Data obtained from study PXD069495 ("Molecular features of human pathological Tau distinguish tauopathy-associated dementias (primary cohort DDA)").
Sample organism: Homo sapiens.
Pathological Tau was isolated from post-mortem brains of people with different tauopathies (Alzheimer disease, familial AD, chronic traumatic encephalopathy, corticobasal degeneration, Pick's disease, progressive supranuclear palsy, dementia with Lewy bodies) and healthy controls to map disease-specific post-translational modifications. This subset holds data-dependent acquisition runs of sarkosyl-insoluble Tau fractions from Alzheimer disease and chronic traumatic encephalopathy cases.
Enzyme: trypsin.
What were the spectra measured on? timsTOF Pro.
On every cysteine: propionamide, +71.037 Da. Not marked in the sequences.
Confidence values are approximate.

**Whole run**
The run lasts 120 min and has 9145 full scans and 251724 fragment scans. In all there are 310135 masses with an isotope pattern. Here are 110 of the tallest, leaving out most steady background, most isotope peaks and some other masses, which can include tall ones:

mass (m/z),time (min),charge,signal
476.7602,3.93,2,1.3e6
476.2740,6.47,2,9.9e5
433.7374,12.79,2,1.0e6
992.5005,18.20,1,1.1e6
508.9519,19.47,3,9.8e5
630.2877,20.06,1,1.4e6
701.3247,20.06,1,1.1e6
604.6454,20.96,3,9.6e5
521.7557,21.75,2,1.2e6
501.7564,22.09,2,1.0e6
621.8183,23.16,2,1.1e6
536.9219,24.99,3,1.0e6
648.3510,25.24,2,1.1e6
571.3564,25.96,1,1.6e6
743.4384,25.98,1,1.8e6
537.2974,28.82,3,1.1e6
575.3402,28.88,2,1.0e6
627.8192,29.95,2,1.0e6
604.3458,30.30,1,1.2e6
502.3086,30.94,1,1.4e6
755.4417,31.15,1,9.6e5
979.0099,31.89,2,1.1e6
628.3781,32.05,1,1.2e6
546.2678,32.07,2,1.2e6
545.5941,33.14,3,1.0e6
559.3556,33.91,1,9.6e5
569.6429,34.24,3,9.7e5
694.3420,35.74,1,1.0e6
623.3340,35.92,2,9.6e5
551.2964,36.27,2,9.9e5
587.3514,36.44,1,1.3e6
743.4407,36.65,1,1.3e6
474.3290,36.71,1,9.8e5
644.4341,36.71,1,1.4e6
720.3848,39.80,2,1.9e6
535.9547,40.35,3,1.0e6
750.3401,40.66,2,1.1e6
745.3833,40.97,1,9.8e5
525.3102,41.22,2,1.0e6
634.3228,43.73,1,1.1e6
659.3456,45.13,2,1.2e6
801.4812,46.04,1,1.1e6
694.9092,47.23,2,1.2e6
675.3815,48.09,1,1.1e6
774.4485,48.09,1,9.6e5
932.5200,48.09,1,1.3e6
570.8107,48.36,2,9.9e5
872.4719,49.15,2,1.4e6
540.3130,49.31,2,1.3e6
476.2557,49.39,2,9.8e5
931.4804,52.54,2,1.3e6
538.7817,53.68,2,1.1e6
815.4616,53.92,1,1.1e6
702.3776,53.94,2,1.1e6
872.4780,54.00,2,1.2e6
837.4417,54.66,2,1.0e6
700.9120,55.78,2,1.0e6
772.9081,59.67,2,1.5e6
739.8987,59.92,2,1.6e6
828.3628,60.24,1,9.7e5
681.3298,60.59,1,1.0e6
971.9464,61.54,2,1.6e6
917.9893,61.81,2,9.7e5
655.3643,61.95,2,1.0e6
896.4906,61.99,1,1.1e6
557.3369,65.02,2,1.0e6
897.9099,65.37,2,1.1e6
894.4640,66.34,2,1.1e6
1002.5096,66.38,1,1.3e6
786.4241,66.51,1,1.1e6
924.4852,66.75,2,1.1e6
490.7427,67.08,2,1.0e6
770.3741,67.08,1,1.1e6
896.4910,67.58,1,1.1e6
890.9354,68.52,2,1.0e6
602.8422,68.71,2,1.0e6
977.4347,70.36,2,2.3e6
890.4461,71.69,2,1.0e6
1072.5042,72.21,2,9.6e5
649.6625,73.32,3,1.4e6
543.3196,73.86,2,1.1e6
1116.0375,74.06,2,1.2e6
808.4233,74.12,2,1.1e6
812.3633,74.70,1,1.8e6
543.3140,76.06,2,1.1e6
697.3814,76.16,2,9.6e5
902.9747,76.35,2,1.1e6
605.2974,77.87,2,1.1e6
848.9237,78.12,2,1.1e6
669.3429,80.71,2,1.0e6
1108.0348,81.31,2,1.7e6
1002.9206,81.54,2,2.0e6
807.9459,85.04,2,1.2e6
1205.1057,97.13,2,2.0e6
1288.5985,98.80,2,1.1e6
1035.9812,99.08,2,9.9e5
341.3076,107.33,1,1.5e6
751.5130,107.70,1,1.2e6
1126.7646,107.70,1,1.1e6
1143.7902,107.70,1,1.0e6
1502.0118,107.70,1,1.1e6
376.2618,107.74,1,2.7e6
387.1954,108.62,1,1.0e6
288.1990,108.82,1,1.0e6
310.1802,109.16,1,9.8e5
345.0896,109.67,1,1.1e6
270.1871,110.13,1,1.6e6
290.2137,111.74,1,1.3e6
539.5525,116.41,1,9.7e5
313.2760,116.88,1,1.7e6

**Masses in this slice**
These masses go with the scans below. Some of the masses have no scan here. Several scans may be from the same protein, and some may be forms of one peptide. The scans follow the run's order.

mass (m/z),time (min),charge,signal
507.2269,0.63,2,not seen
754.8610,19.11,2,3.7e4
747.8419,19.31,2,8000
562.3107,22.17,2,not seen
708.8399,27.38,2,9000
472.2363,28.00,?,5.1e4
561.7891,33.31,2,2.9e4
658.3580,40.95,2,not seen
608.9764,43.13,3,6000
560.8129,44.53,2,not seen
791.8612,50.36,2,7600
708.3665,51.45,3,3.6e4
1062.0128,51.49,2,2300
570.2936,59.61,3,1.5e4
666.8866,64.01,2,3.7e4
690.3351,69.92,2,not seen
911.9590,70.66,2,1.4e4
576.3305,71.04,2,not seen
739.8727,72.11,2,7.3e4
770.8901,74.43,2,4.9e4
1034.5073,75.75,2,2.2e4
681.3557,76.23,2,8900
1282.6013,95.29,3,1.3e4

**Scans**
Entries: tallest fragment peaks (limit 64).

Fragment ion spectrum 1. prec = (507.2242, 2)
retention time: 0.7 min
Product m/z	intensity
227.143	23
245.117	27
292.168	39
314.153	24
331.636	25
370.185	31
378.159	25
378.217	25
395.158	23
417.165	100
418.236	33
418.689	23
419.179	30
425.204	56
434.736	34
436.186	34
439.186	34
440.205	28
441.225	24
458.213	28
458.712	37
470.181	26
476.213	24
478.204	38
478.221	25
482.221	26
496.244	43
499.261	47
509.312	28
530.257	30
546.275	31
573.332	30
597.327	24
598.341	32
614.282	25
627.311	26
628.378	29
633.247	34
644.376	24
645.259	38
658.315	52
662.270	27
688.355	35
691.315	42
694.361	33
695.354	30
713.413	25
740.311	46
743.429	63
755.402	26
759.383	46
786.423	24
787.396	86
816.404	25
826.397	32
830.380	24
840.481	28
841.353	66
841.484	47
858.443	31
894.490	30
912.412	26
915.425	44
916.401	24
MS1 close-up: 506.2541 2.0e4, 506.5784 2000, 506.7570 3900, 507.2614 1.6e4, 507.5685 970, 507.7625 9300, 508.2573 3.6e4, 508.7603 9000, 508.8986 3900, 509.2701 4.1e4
Putative IDs: unidentified

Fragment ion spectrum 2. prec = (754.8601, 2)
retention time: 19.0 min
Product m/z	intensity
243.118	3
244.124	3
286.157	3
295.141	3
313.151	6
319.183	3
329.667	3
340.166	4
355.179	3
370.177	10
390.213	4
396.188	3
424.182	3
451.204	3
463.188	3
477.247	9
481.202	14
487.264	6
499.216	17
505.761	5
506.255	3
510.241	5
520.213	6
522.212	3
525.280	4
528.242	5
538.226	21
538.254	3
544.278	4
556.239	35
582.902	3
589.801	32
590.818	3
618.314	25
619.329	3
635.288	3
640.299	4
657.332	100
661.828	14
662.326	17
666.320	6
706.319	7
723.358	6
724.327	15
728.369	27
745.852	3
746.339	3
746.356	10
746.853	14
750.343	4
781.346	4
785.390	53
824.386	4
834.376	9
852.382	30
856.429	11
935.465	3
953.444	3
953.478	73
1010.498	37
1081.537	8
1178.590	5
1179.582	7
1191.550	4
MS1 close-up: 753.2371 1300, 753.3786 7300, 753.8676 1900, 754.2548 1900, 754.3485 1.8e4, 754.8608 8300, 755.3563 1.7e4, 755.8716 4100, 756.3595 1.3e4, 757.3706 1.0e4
Putative IDs: not identified

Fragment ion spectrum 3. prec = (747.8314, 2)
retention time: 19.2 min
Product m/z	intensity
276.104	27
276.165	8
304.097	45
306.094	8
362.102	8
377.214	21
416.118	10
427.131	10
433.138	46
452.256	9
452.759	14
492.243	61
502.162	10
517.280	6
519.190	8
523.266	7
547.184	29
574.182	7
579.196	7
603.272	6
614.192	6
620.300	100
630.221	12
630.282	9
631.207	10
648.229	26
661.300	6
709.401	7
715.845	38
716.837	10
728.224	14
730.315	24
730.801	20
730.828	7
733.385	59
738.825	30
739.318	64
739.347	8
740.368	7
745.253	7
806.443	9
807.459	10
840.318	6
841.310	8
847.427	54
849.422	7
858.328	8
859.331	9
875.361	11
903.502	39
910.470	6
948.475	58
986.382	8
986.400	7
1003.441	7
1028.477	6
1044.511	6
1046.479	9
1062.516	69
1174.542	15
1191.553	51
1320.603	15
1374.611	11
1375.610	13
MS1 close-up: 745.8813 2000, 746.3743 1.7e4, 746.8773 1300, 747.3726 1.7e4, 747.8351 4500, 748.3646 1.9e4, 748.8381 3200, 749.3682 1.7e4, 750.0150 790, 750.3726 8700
Putative IDs:
1. CEENTNLQDTTR	firm
From: Dedicator of cytokinesis protein 4 (DOCK4, Q8N1I0)
Annotation: 620.300 is y5+ | 1062.516 is y9+ | 739.318 is prec-NH3++ | 492.243 is y4+ | 733.385 is y6+ | 948.475 is y8+ | 847.427 is y7+ | 1191.553 is y10+ | 433.138 is b3+ | 304.097 is b2+ | 738.825 is prec-H2O++ | 547.184 is b4+ | 276.104 is a2+ | 648.229 is b5+ | 377.214 is y3+ | 1320.603 is y11+ | 1174.542 is y10-NH3+ | 630.221 is b5-H2O+ | 875.361 is b7+ | 631.207 is b5-NH3+ | 859.331 is b7-NH3+ isotope | 858.328 is b7-NH3+ | 519.190 is a4+ | 276.165 is y2+ | 986.382 is b8-NH3+ | 745.253 is b6-NH3+ | 603.272 is y5-NH3+ | 1044.511 is y9-H2O+

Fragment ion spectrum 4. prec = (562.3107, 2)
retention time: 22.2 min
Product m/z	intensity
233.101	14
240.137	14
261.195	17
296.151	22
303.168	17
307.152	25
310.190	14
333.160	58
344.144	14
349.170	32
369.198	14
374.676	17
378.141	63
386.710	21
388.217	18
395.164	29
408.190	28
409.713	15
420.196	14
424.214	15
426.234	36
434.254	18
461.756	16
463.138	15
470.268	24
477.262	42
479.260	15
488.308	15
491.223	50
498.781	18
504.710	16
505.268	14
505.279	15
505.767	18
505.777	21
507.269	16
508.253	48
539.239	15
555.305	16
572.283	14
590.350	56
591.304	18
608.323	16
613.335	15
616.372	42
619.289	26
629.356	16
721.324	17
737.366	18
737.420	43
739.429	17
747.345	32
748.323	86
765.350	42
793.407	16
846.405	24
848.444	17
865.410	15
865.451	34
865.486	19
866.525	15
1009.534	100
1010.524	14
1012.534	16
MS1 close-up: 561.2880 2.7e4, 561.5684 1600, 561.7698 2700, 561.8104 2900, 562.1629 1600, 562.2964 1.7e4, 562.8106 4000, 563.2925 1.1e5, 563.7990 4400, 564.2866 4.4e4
Putative IDs:
1. QEHIQEVLK	firm
From: Dedicator of cytokinesis protein 4 (DOCK4, Q8N1I0)
Annotation: 748.323 is b6-NH3+ | 378.141 is b3-NH3+ | 491.223 is b4-NH3+ | 508.253 is b4+ | 765.350 is b6+ | 616.372 is y5+ | 747.345 is b6-H2O+ | 395.164 is b3+ | 619.289 is b5-NH3+ | 846.405 is b7-H2O+ | 488.308 is y4+ | 866.525 is y7+

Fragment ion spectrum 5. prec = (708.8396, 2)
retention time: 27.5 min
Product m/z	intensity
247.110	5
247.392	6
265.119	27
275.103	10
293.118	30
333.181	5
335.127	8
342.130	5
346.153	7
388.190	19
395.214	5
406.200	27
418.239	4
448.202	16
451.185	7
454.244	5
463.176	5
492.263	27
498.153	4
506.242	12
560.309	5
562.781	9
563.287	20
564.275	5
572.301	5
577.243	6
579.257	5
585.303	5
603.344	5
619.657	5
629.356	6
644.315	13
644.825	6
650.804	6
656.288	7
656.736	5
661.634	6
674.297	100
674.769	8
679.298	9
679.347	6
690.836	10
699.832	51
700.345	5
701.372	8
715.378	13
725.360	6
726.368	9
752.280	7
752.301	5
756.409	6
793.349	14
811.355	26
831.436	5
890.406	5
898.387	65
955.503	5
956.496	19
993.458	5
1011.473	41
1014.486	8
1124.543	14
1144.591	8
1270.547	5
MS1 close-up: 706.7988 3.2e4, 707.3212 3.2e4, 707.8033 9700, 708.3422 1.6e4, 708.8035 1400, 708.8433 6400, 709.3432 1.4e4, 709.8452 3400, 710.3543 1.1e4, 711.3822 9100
Putative IDs:
1. EYILSHPEDGEK	firm
From: Dedicator of cytokinesis protein 4 (DOCK4, Q8N1I0)
Annotation: 674.297 is y6+ | 898.387 is y8+ | 699.832 is prec-H2O++ | 1011.473 is y9+ | 293.118 is b2+ | 265.119 is a2+ | 406.200 is b3+ | 811.355 is y7+ | 388.190 is b3-H2O+ | 448.202 is y4+ | 1124.543 is y10+ | 793.349 is y7-H2O+ | 644.315 is y11++ | 506.242 is y9++ | 275.103 is b2-H2O+ | 562.781 is y10++ | 656.288 is y6-H2O+ | 725.360 is b6-H2O+ | 577.243 is y5+ | 993.458 is y9-H2O+ | 1270.547 is b11+ | 342.130 is internal PED | 333.181 is y3+

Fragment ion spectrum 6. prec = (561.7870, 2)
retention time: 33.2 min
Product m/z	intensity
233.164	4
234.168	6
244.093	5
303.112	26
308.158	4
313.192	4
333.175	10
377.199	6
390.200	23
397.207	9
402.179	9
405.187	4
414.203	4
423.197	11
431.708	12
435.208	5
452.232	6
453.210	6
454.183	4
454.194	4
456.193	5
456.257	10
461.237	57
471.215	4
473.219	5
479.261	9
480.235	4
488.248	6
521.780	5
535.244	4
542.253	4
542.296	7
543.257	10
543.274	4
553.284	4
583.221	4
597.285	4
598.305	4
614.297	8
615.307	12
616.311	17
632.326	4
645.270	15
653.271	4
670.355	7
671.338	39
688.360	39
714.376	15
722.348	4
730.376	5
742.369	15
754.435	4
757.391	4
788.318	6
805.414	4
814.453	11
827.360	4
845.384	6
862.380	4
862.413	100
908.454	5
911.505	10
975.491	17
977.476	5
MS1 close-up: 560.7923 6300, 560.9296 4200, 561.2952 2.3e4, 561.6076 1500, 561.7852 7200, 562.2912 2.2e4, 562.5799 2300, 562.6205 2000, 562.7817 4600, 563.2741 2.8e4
Putative IDs:
1. FLCQVAGDAK	firm
From: Neural cell adhesion molecule 1 (NCAM1, P13591)
Annotation: 862.413 is y8+ | 461.237 is y5+ | 688.360 is y7+ | 671.338 is y7-NH3+ | 303.112 is internal CQ | 390.200 is y4+ | 975.491 is y9+ | 431.708 is y8++ | 423.197 is y8-NH3++ | 333.175 is y3+ | 402.179 is internal CQV | 542.296 is y6-H2O+ | 670.355 is y7-H2O+ | 488.248 is y9++ | 845.384 is y8-NH3+ | 244.093 is internal AGD | 435.208 is b3+ | 473.219 is internal CQVA | 543.274 is y6-NH3+ | 233.164 is a2+

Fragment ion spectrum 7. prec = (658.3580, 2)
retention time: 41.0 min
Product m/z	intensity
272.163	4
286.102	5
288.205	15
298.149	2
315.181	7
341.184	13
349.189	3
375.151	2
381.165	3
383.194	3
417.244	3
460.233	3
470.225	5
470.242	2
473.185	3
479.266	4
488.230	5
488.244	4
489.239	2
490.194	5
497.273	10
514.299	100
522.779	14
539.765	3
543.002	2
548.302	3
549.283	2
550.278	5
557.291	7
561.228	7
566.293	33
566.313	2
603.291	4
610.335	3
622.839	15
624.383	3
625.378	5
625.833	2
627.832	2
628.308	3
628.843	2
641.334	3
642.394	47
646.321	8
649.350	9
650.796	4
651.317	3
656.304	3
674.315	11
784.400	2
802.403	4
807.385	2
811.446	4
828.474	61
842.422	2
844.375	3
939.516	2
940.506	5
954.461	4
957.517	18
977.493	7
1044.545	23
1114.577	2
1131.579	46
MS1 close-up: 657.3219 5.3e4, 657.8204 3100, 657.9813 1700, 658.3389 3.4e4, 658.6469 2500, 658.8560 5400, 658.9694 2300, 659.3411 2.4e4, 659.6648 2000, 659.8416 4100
Putative IDs:
1. ALSSEWKPEIR	firm
From: Neural cell adhesion molecule 1 (NCAM1, P13591)
Annotation: 514.299 is y4+ | 828.474 is y6+ | 642.394 is y5+ | 1131.579 is y9+ | 566.293 is y9++ | 1044.545 is y8+ | 957.517 is y7+ | 622.839 is y10++ | 288.205 is y2+ | 522.779 is y8++ | 341.184 is b4-H2O+ | 674.315 is b6+ | 497.273 is y4-NH3+ | 649.350 is prec-H2O++ | 646.321 is a6+ | 557.291 is y9-H2O++ | 315.181 is internal WK | 625.378 is y5-NH3+ | 490.194 is internal SSEW | 470.225 is b5-H2O+ | 940.506 is y7-NH3+ | 488.230 is b5+ | 811.446 is y6-NH3+ | 272.163 is b3+ | 479.266 is y7++ | 802.403 is b7+ | 624.383 is y5-H2O+ | 656.304 is b6-H2O+ | 417.244 is y3+ | 784.400 is b7-H2O+ | 939.516 is y7-H2O+

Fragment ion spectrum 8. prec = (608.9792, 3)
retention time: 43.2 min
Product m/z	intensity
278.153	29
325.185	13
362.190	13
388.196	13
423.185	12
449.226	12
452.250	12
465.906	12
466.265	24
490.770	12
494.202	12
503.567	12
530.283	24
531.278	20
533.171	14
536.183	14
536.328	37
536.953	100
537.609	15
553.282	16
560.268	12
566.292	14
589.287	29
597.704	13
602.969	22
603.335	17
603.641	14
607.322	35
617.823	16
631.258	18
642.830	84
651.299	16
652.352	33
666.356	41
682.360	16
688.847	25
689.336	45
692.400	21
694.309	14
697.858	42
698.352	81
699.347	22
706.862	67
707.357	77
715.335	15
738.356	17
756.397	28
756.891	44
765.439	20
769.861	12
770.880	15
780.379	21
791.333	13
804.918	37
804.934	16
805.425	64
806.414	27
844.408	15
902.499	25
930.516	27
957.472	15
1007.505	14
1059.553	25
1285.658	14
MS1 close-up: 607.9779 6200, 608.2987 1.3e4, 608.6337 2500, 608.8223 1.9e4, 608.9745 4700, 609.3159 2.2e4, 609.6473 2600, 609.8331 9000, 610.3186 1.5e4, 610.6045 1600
Putative IDs:
1. DTPVQASSHHLFVQMK	firm
From: Dedicator of cytokinesis protein 4 (DOCK4, Q8N1I0)
Annotation: 536.953 is y14+++ | 642.830 is y11++ | 698.352 is y12-NH3++ | 706.862 is y12++ | 805.425 is y14++ isotope | 697.858 is y12-H2O++ | 804.918 is y14++ | 607.322 is y10++ | 652.352 is y5+ | 278.153 is y2+ | 756.397 is y13++ | 902.499 is y7+ | 699.347 is b7+ | 602.969 is prec-H2O+++ | 765.439 is y6+

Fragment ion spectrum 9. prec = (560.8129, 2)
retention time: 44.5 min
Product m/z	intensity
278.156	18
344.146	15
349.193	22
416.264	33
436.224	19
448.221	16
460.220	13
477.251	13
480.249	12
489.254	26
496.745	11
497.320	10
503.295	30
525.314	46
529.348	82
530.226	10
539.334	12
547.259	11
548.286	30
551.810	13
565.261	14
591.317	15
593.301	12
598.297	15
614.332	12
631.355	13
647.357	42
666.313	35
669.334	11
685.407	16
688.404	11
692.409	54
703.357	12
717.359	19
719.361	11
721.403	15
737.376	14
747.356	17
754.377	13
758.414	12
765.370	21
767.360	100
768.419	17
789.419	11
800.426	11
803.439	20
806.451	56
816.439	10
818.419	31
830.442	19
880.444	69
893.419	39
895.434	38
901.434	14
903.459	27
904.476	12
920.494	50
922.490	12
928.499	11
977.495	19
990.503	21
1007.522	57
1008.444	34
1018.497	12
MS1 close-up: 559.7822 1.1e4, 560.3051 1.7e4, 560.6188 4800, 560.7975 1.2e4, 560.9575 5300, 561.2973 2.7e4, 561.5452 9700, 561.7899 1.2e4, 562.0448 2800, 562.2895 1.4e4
Putative IDs:
1. LSNNYLQIR	firm
From: Neural cell adhesion molecule 1 (NCAM1, P13591)
Annotation: 529.348 is y4+ | 1007.522 is y8+ | 806.451 is y6+ | 692.409 is y5+ | 920.494 is y7+ | 416.264 is y3+ | 903.459 is y7-NH3+ | 990.503 is y8-NH3+ | 551.810 is prec-H2O++ | 789.419 is y6-NH3+ | 928.499 is b8-H2O+

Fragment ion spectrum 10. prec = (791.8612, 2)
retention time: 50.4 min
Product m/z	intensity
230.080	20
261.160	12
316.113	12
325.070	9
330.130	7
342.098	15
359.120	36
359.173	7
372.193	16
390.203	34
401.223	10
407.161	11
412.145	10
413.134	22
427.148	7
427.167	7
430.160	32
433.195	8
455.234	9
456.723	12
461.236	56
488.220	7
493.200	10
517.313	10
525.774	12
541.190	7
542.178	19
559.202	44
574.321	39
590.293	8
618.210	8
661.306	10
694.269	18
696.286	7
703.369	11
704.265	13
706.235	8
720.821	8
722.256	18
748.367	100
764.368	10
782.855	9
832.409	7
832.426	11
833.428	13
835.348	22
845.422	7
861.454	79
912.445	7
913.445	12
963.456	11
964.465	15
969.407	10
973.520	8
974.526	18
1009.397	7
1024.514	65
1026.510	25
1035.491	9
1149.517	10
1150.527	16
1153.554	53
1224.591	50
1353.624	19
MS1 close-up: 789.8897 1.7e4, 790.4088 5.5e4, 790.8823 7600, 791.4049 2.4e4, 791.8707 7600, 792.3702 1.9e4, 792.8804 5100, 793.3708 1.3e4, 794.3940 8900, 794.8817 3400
Putative IDs:
1. NDEAEYICIAENK	firm
From: Neural cell adhesion molecule 1 (NCAM1, P13591)
Annotation: 748.367 is y6+ | 861.454 is y7+ | 1024.514 is y8+ | 461.236 is y4+ | 1153.554 is y9+ | 1224.591 is y10+ | 559.202 is b5+ | 574.321 is y5+ | 359.120 is b3+ | 390.203 is y3+ | 430.160 is b4+ | 835.348 is b7+ | 413.134 is b4-NH3+ | 230.080 is b2+ | 1353.624 is y11+ | 542.178 is b5-NH3+ | 722.256 is b6+ | 694.269 is a6+ | 372.193 is y3-H2O+ | 342.098 is b3-NH3+ | 704.265 is b6-H2O+ | 316.113 is internal DEA | 261.160 is y2+ | 401.223 is internal ICI | 412.145 is b4-H2O+ | 782.855 is prec-H2O++ | 541.190 is b5-H2O+ | 488.220 is internal CIAE | 330.130 is internal EAE | 359.173 is internal CIA | 1009.397 is b8+

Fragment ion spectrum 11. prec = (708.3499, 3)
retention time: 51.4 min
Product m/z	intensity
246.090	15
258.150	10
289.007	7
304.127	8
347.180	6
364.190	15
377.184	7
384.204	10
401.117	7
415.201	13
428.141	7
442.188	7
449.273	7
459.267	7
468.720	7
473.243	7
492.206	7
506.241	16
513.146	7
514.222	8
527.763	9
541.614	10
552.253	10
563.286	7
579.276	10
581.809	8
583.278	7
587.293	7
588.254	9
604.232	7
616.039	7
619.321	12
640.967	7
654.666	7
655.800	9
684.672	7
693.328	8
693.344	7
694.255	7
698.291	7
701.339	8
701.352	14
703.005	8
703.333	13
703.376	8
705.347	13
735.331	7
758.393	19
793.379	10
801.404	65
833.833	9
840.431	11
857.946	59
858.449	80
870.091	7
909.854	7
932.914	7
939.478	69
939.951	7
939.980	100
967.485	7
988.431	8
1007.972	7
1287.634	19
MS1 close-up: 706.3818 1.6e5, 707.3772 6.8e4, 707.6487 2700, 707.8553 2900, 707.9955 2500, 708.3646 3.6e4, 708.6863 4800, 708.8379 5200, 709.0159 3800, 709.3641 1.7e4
Putative IDs:
1. ACYLSINPQKDEALETEK	good
From: Beta-centractin (ACTR1B, P42025)
Annotation: 939.980 is y16++ isotope | 858.449 is y15++ isotope | 939.478 is y16++ | 801.404 is y14++ | 857.946 is y15++ | 1287.634 is y11+ | 506.241 is y4+ | 246.090 is b2+ | 701.352 is y12++ | 619.321 is y5+ | 258.150 is y2-H2O+ | 587.293 is y10-NH3++ | 684.672 is y17+++

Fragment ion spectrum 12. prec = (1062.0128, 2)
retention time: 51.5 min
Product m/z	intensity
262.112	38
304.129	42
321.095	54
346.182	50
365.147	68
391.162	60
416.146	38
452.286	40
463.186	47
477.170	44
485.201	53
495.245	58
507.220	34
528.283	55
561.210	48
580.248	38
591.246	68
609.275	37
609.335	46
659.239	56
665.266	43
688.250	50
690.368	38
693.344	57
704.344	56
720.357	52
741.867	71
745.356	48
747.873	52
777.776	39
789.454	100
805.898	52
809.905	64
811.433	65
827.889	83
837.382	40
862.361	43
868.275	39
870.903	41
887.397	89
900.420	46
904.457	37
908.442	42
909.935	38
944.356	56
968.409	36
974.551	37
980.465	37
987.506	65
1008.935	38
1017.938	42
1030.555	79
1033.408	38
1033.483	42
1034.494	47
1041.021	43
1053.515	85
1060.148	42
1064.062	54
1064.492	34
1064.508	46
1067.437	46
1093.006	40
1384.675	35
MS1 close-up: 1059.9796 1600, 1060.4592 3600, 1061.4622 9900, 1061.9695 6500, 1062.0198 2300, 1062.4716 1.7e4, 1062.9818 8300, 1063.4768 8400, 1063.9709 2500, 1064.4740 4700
Putative IDs:
1. ACYLSINPQKDEALETEK	tentative
From: Beta-centractin (ACTR1B, P42025), if the peptide is right
Annotation: 1053.515 is prec-NH3++ | 704.344 is b6-H2O+ | 690.368 is y6+ | 609.275 is b5+ | 980.465 is b17-NH3++ | 1384.675 is y12-NH3+

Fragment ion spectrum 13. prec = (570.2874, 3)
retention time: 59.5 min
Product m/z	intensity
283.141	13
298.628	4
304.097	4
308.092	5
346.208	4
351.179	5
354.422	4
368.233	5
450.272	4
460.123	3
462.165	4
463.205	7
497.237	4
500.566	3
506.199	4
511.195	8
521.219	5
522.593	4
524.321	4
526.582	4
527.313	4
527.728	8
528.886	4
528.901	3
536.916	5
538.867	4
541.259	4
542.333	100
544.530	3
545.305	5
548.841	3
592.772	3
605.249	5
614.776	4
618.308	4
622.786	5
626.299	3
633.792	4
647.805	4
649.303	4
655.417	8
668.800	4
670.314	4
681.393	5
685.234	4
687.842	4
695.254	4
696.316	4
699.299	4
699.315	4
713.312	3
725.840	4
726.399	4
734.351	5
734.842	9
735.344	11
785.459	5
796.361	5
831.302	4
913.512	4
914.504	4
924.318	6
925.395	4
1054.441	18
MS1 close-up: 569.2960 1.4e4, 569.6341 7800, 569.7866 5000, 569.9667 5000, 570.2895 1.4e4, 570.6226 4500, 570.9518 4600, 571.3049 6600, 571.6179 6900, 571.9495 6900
Putative IDs: none found

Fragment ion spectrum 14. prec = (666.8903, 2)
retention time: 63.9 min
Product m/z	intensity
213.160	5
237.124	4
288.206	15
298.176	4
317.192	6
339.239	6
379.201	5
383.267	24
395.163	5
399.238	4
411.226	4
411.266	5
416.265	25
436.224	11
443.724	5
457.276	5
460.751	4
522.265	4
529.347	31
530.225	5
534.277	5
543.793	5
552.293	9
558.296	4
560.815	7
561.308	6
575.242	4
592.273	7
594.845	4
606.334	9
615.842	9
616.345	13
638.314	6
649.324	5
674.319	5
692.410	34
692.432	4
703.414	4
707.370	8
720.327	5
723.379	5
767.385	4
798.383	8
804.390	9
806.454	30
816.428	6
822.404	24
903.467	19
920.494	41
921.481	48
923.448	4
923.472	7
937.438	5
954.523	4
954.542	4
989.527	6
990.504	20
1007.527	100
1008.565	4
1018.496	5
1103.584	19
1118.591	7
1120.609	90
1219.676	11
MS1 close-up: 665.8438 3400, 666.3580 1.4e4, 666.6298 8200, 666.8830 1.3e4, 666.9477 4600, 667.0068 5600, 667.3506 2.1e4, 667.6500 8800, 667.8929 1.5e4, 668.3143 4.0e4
Compared with scan 9, the neutral mass is about 212.15 Da heavier. Recurring here: that scan's y3+, y4+, y5+, y6+, y7+ and y8+.
Putative IDs:
1. IVLSNNYLQIR	firm
From: Neural cell adhesion molecule 1 (NCAM1, P13591)
Annotation: 1007.527 is y8+ | 1120.609 is y9+ | 920.494 is y7+ | 692.410 is y5+ | 529.347 is y4+ | 806.454 is y6+ | 416.265 is y3+ | 990.504 is y8-NH3+ | 903.467 is y7-NH3+ | 1103.584 is y9-NH3+ | 288.206 is y2+ | 1219.676 is y10+ | 552.293 is y9-NH3++ | 560.815 is y9++ | 989.527 is y8-H2O+ | 213.160 is b2+ | 460.751 is y7++ | 399.238 is y3-NH3+

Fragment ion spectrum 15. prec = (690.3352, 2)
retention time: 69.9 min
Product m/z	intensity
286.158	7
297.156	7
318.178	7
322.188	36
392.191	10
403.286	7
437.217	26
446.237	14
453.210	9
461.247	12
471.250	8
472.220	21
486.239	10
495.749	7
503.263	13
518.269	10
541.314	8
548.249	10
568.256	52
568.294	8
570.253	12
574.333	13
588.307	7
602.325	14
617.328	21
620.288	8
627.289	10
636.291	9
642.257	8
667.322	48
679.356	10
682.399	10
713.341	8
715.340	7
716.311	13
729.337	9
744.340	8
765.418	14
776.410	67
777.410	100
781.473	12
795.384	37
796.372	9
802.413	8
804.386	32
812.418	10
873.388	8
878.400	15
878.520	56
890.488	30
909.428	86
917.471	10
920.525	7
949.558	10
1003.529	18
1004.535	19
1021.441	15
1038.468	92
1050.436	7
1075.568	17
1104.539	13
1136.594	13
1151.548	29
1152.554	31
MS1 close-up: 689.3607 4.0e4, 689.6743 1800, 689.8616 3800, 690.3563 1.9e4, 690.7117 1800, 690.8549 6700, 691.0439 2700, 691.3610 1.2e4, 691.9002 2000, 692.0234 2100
Putative IDs:
1. DIIENQVMDFR	firm
From: Glutathione S-transferase Mu 3 (GSTM3, P21266)
Annotation: 1038.468 is y8+ | 909.428 is y7+ | 568.256 is y4+ | 667.322 is y5+ | 795.384 is y6+ | 322.188 is y2+ | 1152.554 is y9+ isotope | 1151.548 is y9+ | 437.217 is y3+ | 1021.441 is y8-NH3+ | 812.418 is b7+ | 713.341 is b6+ | 471.250 is b4+

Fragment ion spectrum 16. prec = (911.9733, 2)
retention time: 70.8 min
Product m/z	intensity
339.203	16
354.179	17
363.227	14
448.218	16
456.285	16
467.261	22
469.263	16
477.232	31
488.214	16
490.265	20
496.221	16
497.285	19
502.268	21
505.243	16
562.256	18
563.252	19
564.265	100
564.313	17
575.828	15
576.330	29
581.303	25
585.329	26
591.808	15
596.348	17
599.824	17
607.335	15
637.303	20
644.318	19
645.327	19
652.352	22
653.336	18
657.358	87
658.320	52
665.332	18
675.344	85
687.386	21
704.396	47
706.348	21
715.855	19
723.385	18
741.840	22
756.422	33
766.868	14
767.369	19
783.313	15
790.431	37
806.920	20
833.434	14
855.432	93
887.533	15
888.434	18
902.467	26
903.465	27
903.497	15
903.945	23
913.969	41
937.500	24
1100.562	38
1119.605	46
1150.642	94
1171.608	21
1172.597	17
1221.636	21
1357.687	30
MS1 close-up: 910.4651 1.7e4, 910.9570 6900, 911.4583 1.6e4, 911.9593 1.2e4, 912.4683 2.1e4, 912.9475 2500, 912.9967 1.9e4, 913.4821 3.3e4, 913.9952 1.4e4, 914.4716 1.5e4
Putative IDs:
1. LPQQNAAYFLLSTNDK	firm
From: Serine/threonine-protein phosphatase 2A 55 kDa regulatory subunit B beta isoform (PPP2R2B, Q00005)
Annotation: 564.265 is y5+ | 855.432 is y15++ | 1100.562 is y9+ | 790.431 is y7+ | 477.232 is y4+ | 903.465 is prec-NH3++ | 581.303 is b5+ | 937.500 is y8+ | 467.261 is b4+ | 1171.608 is y10+ | 706.348 is b7-NH3+ | 723.385 is b7+ | 354.179 is internal PQQ | 339.203 is b3+

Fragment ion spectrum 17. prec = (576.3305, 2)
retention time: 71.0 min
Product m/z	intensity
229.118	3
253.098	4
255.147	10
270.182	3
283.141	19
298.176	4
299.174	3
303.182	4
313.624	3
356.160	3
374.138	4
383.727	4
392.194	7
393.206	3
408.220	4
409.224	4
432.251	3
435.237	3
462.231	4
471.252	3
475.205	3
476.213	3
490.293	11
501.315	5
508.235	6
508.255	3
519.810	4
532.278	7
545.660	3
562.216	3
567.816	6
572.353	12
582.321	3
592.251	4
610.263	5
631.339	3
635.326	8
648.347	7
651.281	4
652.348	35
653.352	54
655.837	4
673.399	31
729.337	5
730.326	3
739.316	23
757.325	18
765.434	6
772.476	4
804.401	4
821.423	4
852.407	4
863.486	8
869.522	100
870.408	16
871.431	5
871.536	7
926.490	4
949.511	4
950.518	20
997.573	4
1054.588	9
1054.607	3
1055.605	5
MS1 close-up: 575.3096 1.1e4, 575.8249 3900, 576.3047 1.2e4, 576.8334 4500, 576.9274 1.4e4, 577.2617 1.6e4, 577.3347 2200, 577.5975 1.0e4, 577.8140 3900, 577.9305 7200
Putative IDs:
1. PGQPVTAVVQR	firm
From: Tax1-binding protein 3 (TAX1BP3, O14907)
Annotation: 869.522 is y8+ | 673.399 is y6+ | 283.141 is b3+ | 572.353 is y5+ | 490.293 is y9-H2O++ | 255.147 is a3+ | 567.816 is prec-NH3++ | 501.315 is y4+ | 997.573 is y9+ | 462.231 is b5-NH3+ | 303.182 is y2+ | 298.176 is internal PVT | 772.476 is y7+ | 1054.607 is y10+ | 270.182 is internal AVV

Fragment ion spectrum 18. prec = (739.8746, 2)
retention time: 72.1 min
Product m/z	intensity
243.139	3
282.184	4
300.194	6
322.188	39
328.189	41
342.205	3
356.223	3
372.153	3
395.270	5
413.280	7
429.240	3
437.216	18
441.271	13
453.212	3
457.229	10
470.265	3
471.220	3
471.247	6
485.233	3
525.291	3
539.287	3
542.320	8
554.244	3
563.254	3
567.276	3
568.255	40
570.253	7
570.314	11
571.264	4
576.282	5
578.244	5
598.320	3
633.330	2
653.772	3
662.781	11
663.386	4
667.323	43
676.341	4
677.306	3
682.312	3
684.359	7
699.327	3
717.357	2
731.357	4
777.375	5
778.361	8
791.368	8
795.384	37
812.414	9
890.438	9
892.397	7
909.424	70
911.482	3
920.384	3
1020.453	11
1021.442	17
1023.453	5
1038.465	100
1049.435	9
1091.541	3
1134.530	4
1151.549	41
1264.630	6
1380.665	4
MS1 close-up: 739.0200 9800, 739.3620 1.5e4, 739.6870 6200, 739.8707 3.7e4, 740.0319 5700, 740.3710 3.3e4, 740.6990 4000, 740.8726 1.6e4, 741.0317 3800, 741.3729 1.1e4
Relative to scan 15, this peptide measures about 99.08 Da heavier. Recurring here: scan 15's y2+, y3+, y4+, y5+, y6+, y7+, y8+ and y9+. Shifted by that mass: that scan's b6+ to 812.414 (b7+ here), b7+ to 911.482 (b8+ here).
Putative IDs:
1. VDIIENQVMDFR	firm
From: Glutathione S-transferase Mu 3 (GSTM3, P21266)
Annotation: 1038.465 is y8+ | 909.424 is y7+ | 667.323 is y5+ | 1151.549 is y9+ | 328.189 is b3+ | 568.255 is y4+ | 322.188 is y2+ | 795.384 is y6+ | 437.216 is y3+ | 1021.442 is y8-NH3+ | 441.271 is b4+ | 1020.453 is y8-H2O+ | 570.314 is b5+ | 812.414 is b7+ | 778.361 is y6-NH3+ | 542.320 is a5+ | 892.397 is y7-NH3+ | 684.359 is b6+ | 300.194 is a3+ | 471.247 is internal DIIE | 1264.630 is y10+ | 777.375 is y6-H2O+ | 576.282 is y9++ | 1134.530 is y9-NH3+ | 731.357 is prec-NH3++ | 567.276 is y9-H2O++ | 485.233 is internal IENQ | 470.265 is internal IIEN | 911.482 is b8+ | 471.220 is internal ENQV | 372.153 is internal ENQ | 342.205 is internal DII

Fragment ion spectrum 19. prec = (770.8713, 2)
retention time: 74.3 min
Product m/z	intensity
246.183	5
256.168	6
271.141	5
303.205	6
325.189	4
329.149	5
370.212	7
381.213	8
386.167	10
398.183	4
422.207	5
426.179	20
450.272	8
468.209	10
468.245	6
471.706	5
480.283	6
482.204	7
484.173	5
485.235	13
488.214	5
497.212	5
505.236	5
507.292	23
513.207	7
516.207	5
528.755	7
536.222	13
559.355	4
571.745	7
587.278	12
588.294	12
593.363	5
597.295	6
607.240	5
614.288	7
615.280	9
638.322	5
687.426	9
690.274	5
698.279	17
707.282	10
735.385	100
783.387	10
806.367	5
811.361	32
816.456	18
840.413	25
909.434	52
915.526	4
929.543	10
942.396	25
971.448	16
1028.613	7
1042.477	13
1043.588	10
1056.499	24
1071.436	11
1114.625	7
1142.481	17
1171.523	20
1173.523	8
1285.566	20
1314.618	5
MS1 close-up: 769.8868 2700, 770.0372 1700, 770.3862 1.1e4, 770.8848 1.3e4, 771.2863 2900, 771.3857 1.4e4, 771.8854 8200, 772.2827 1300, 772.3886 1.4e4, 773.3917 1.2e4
Putative IDs:
1. VGVNDFCPMGFGVK	firm
From: Biglycan (BGN, P21810)
Annotation: 735.385 is y7+ | 909.434 is y8+ | 1056.499 is y9+ | 507.292 is y5+ | 1171.523 is y10+ | 1285.566 is y11+ | 485.235 is b5+ | 386.167 is internal GVND | 468.209 is b5-NH3+ | 615.280 is b6-NH3+ | 450.272 is y4+ | 528.755 is y9++ | 370.212 is b4+ | 614.288 is b6-H2O+ | 303.205 is y3+ | 256.168 is b3+ | 246.183 is y2+ | 271.141 is internal GVN | 638.322 is y6+

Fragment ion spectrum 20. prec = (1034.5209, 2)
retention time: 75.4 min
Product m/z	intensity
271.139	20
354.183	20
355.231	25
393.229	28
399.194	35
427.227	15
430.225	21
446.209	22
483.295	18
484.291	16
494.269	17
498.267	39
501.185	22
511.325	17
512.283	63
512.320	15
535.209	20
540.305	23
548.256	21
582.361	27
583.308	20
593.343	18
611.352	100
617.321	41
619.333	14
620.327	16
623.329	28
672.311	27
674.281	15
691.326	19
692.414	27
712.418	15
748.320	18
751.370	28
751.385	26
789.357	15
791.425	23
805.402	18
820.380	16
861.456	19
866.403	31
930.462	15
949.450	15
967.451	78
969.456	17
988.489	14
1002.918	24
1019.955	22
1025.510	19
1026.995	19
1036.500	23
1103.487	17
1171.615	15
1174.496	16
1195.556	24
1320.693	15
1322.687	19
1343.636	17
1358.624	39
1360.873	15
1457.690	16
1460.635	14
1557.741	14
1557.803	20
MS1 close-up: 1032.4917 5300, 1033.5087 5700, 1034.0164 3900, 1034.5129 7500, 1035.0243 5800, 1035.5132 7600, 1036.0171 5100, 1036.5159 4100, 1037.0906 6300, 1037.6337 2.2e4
Putative IDs:
1. GAQAAIVVYDITN[+0.9840]QETFAR	firm
From: Ras-related protein Rab-5B (RAB5B, P61020)
Annotation: 611.352 is b7+ | 967.451 is y8+ | 512.283 is b6+ | 1358.624 is y11+ | 399.194 is b5+ | 866.403 is y7+ | 393.229 is y3+ | 751.370 is y6+ | 692.414 is b8-H2O+ | 1195.556 is y10+ | 271.139 is internal AQA | 1025.510 is prec-H2O++ | 593.343 is b7-H2O+ | 494.269 is y4+ | 484.291 is a6+ | 1457.690 is y12+ | 949.450 is y8-H2O+ | 1557.741 is b15-NH3+

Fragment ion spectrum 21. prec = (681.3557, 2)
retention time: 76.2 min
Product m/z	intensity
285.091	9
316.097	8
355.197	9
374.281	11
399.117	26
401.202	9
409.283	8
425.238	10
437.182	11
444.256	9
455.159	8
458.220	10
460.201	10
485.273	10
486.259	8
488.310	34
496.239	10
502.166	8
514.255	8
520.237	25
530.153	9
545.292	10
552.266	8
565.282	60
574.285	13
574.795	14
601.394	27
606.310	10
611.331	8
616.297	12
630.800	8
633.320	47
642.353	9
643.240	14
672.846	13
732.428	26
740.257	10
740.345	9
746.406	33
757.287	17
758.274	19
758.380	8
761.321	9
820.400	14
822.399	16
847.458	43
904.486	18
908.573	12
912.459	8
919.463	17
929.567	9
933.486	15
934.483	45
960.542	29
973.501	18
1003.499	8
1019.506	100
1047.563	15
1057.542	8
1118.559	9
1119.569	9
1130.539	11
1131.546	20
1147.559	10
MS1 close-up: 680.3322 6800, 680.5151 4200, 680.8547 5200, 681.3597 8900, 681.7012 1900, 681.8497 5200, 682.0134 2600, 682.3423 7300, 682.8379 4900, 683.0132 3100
Putative IDs:
1. LTQN[+0.9840]GDMLDLLK	firm
From: Dedicator of cytokinesis protein 4 (DOCK4, Q8N1I0)
Annotation: 1019.506 is y9+ | 565.282 is y10-H2O++ | 847.458 is y7+ | 488.310 is y4+ | 601.394 is y5+ | 732.428 is y6+ | 904.486 is y8+ | 574.285 is y10++ | 672.846 is prec-NH3++ | 616.297 is y11-NH3++ | 1130.539 is y10-NH3+ | 458.220 is b4+ | 1147.559 is y10+ | 761.321 is b7+

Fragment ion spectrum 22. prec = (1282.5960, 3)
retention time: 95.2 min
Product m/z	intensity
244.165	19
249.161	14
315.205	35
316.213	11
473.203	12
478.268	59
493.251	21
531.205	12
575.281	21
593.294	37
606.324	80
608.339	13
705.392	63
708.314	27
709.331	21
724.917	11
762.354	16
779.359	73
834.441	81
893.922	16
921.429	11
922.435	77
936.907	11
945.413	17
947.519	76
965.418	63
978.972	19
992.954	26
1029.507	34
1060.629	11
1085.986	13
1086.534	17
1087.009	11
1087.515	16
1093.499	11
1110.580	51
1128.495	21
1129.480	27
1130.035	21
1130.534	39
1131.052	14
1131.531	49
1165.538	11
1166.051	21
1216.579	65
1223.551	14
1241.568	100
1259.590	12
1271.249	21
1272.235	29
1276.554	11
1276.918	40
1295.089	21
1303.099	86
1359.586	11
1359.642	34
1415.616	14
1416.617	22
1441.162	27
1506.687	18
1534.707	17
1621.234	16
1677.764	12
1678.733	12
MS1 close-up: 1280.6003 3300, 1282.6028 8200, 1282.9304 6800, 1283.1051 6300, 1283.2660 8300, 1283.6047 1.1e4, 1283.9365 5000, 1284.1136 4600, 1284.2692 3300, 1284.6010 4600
Putative IDs:
1. SIQYTDAGEYICTASNTIGQDSQSMYLEVQYAPK	firm
From: Neural cell adhesion molecule 1 (NCAM1, P13591)
Annotation: 1241.568 is b11+ | 1303.099 is y23++ | 834.441 is y7+ | 606.324 is y5+ | 922.435 is y16++ | 947.519 is y8+ | 779.359 is b7+ | 705.392 is y6+ | 965.418 is b9+ | 478.268 is y4+ | 1110.580 is y9+ | 1276.918 is prec-NH3+++ | 1130.534 is y20++ isotope | 593.294 is b5+ | 315.205 is y3+ | 1029.507 is y18++ | 1359.642 is y24++ | 1441.162 is y25++ | 708.314 is b6+ | 1416.617 is b12+ isotope | 1128.495 is b10+ | 1130.035 is y20++ | 575.281 is b5-H2O+ | 244.165 is y2+ | 978.972 is y17++ | 1086.534 is y19++ | 893.922 is y15++ | 1223.551 is b11-H2O+ | 1415.616 is b12+ | 1677.764 is y30++ | 1165.538 is y21++

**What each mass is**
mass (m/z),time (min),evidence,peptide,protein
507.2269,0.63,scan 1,unknown,-
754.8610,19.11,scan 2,unknown,-
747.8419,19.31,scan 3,CEENTNLQDTTR,DOCK4
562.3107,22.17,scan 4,QEHIQEVLK,DOCK4
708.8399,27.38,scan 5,EYILSHPEDGEK,DOCK4
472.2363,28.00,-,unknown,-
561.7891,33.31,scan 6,FLCQVAGDAK,NCAM1
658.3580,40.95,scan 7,ALSSEWKPEIR,NCAM1
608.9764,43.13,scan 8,DTPVQASSHHLFVQMK,DOCK4
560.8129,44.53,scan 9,LSNNYLQIR,NCAM1
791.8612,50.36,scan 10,NDEAEYICIAENK,NCAM1
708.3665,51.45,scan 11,ACYLSINPQKDEALETEK,ACTR1B
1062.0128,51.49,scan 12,ACYLSINPQKDEALETEK (uncertain),"ACTR1B, if the peptide is right"
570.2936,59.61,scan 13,unknown,-
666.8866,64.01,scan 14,IVLSNNYLQIR,NCAM1
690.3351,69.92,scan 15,DIIENQVMDFR,GSTM3
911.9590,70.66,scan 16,LPQQNAAYFLLSTNDK,PPP2R2B
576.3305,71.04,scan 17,PGQPVTAVVQR,TAX1BP3
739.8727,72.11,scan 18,VDIIENQVMDFR,GSTM3
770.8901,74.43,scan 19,VGVNDFCPMGFGVK,BGN
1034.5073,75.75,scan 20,GAQAAIVVYDITN[+0.9840]QETFAR,RAB5B
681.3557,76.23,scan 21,LTQN[+0.9840]GDMLDLLK,DOCK4
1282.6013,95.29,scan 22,SIQYTDAGEYICTASNTIGQDSQSMYLEVQYAPK,NCAM1

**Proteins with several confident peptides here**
- Scans 3, 4, 5, 8 and 21: 5 peptides of Dedicator of cytokinesis protein 4 (DOCK4, Q8N1I0). These scans cover residues 192-207, 530-541, 578-589, 695-703 and 1528-1539 of its 1966 residues.
- Scans 6, 7, 9, 10, 14 and 22: 6 peptides of Neural cell adhesion molecule 1 (NCAM1, P13591). These scans cover residues 39-48, 167-177, 280-292, 384-417 and 651-661 of its 858 residues.
- Scans 15 and 18: 2 peptides of Glutathione S-transferase Mu 3 (GSTM3, P21266). These scans cover residues 101-112 of its 225 residues.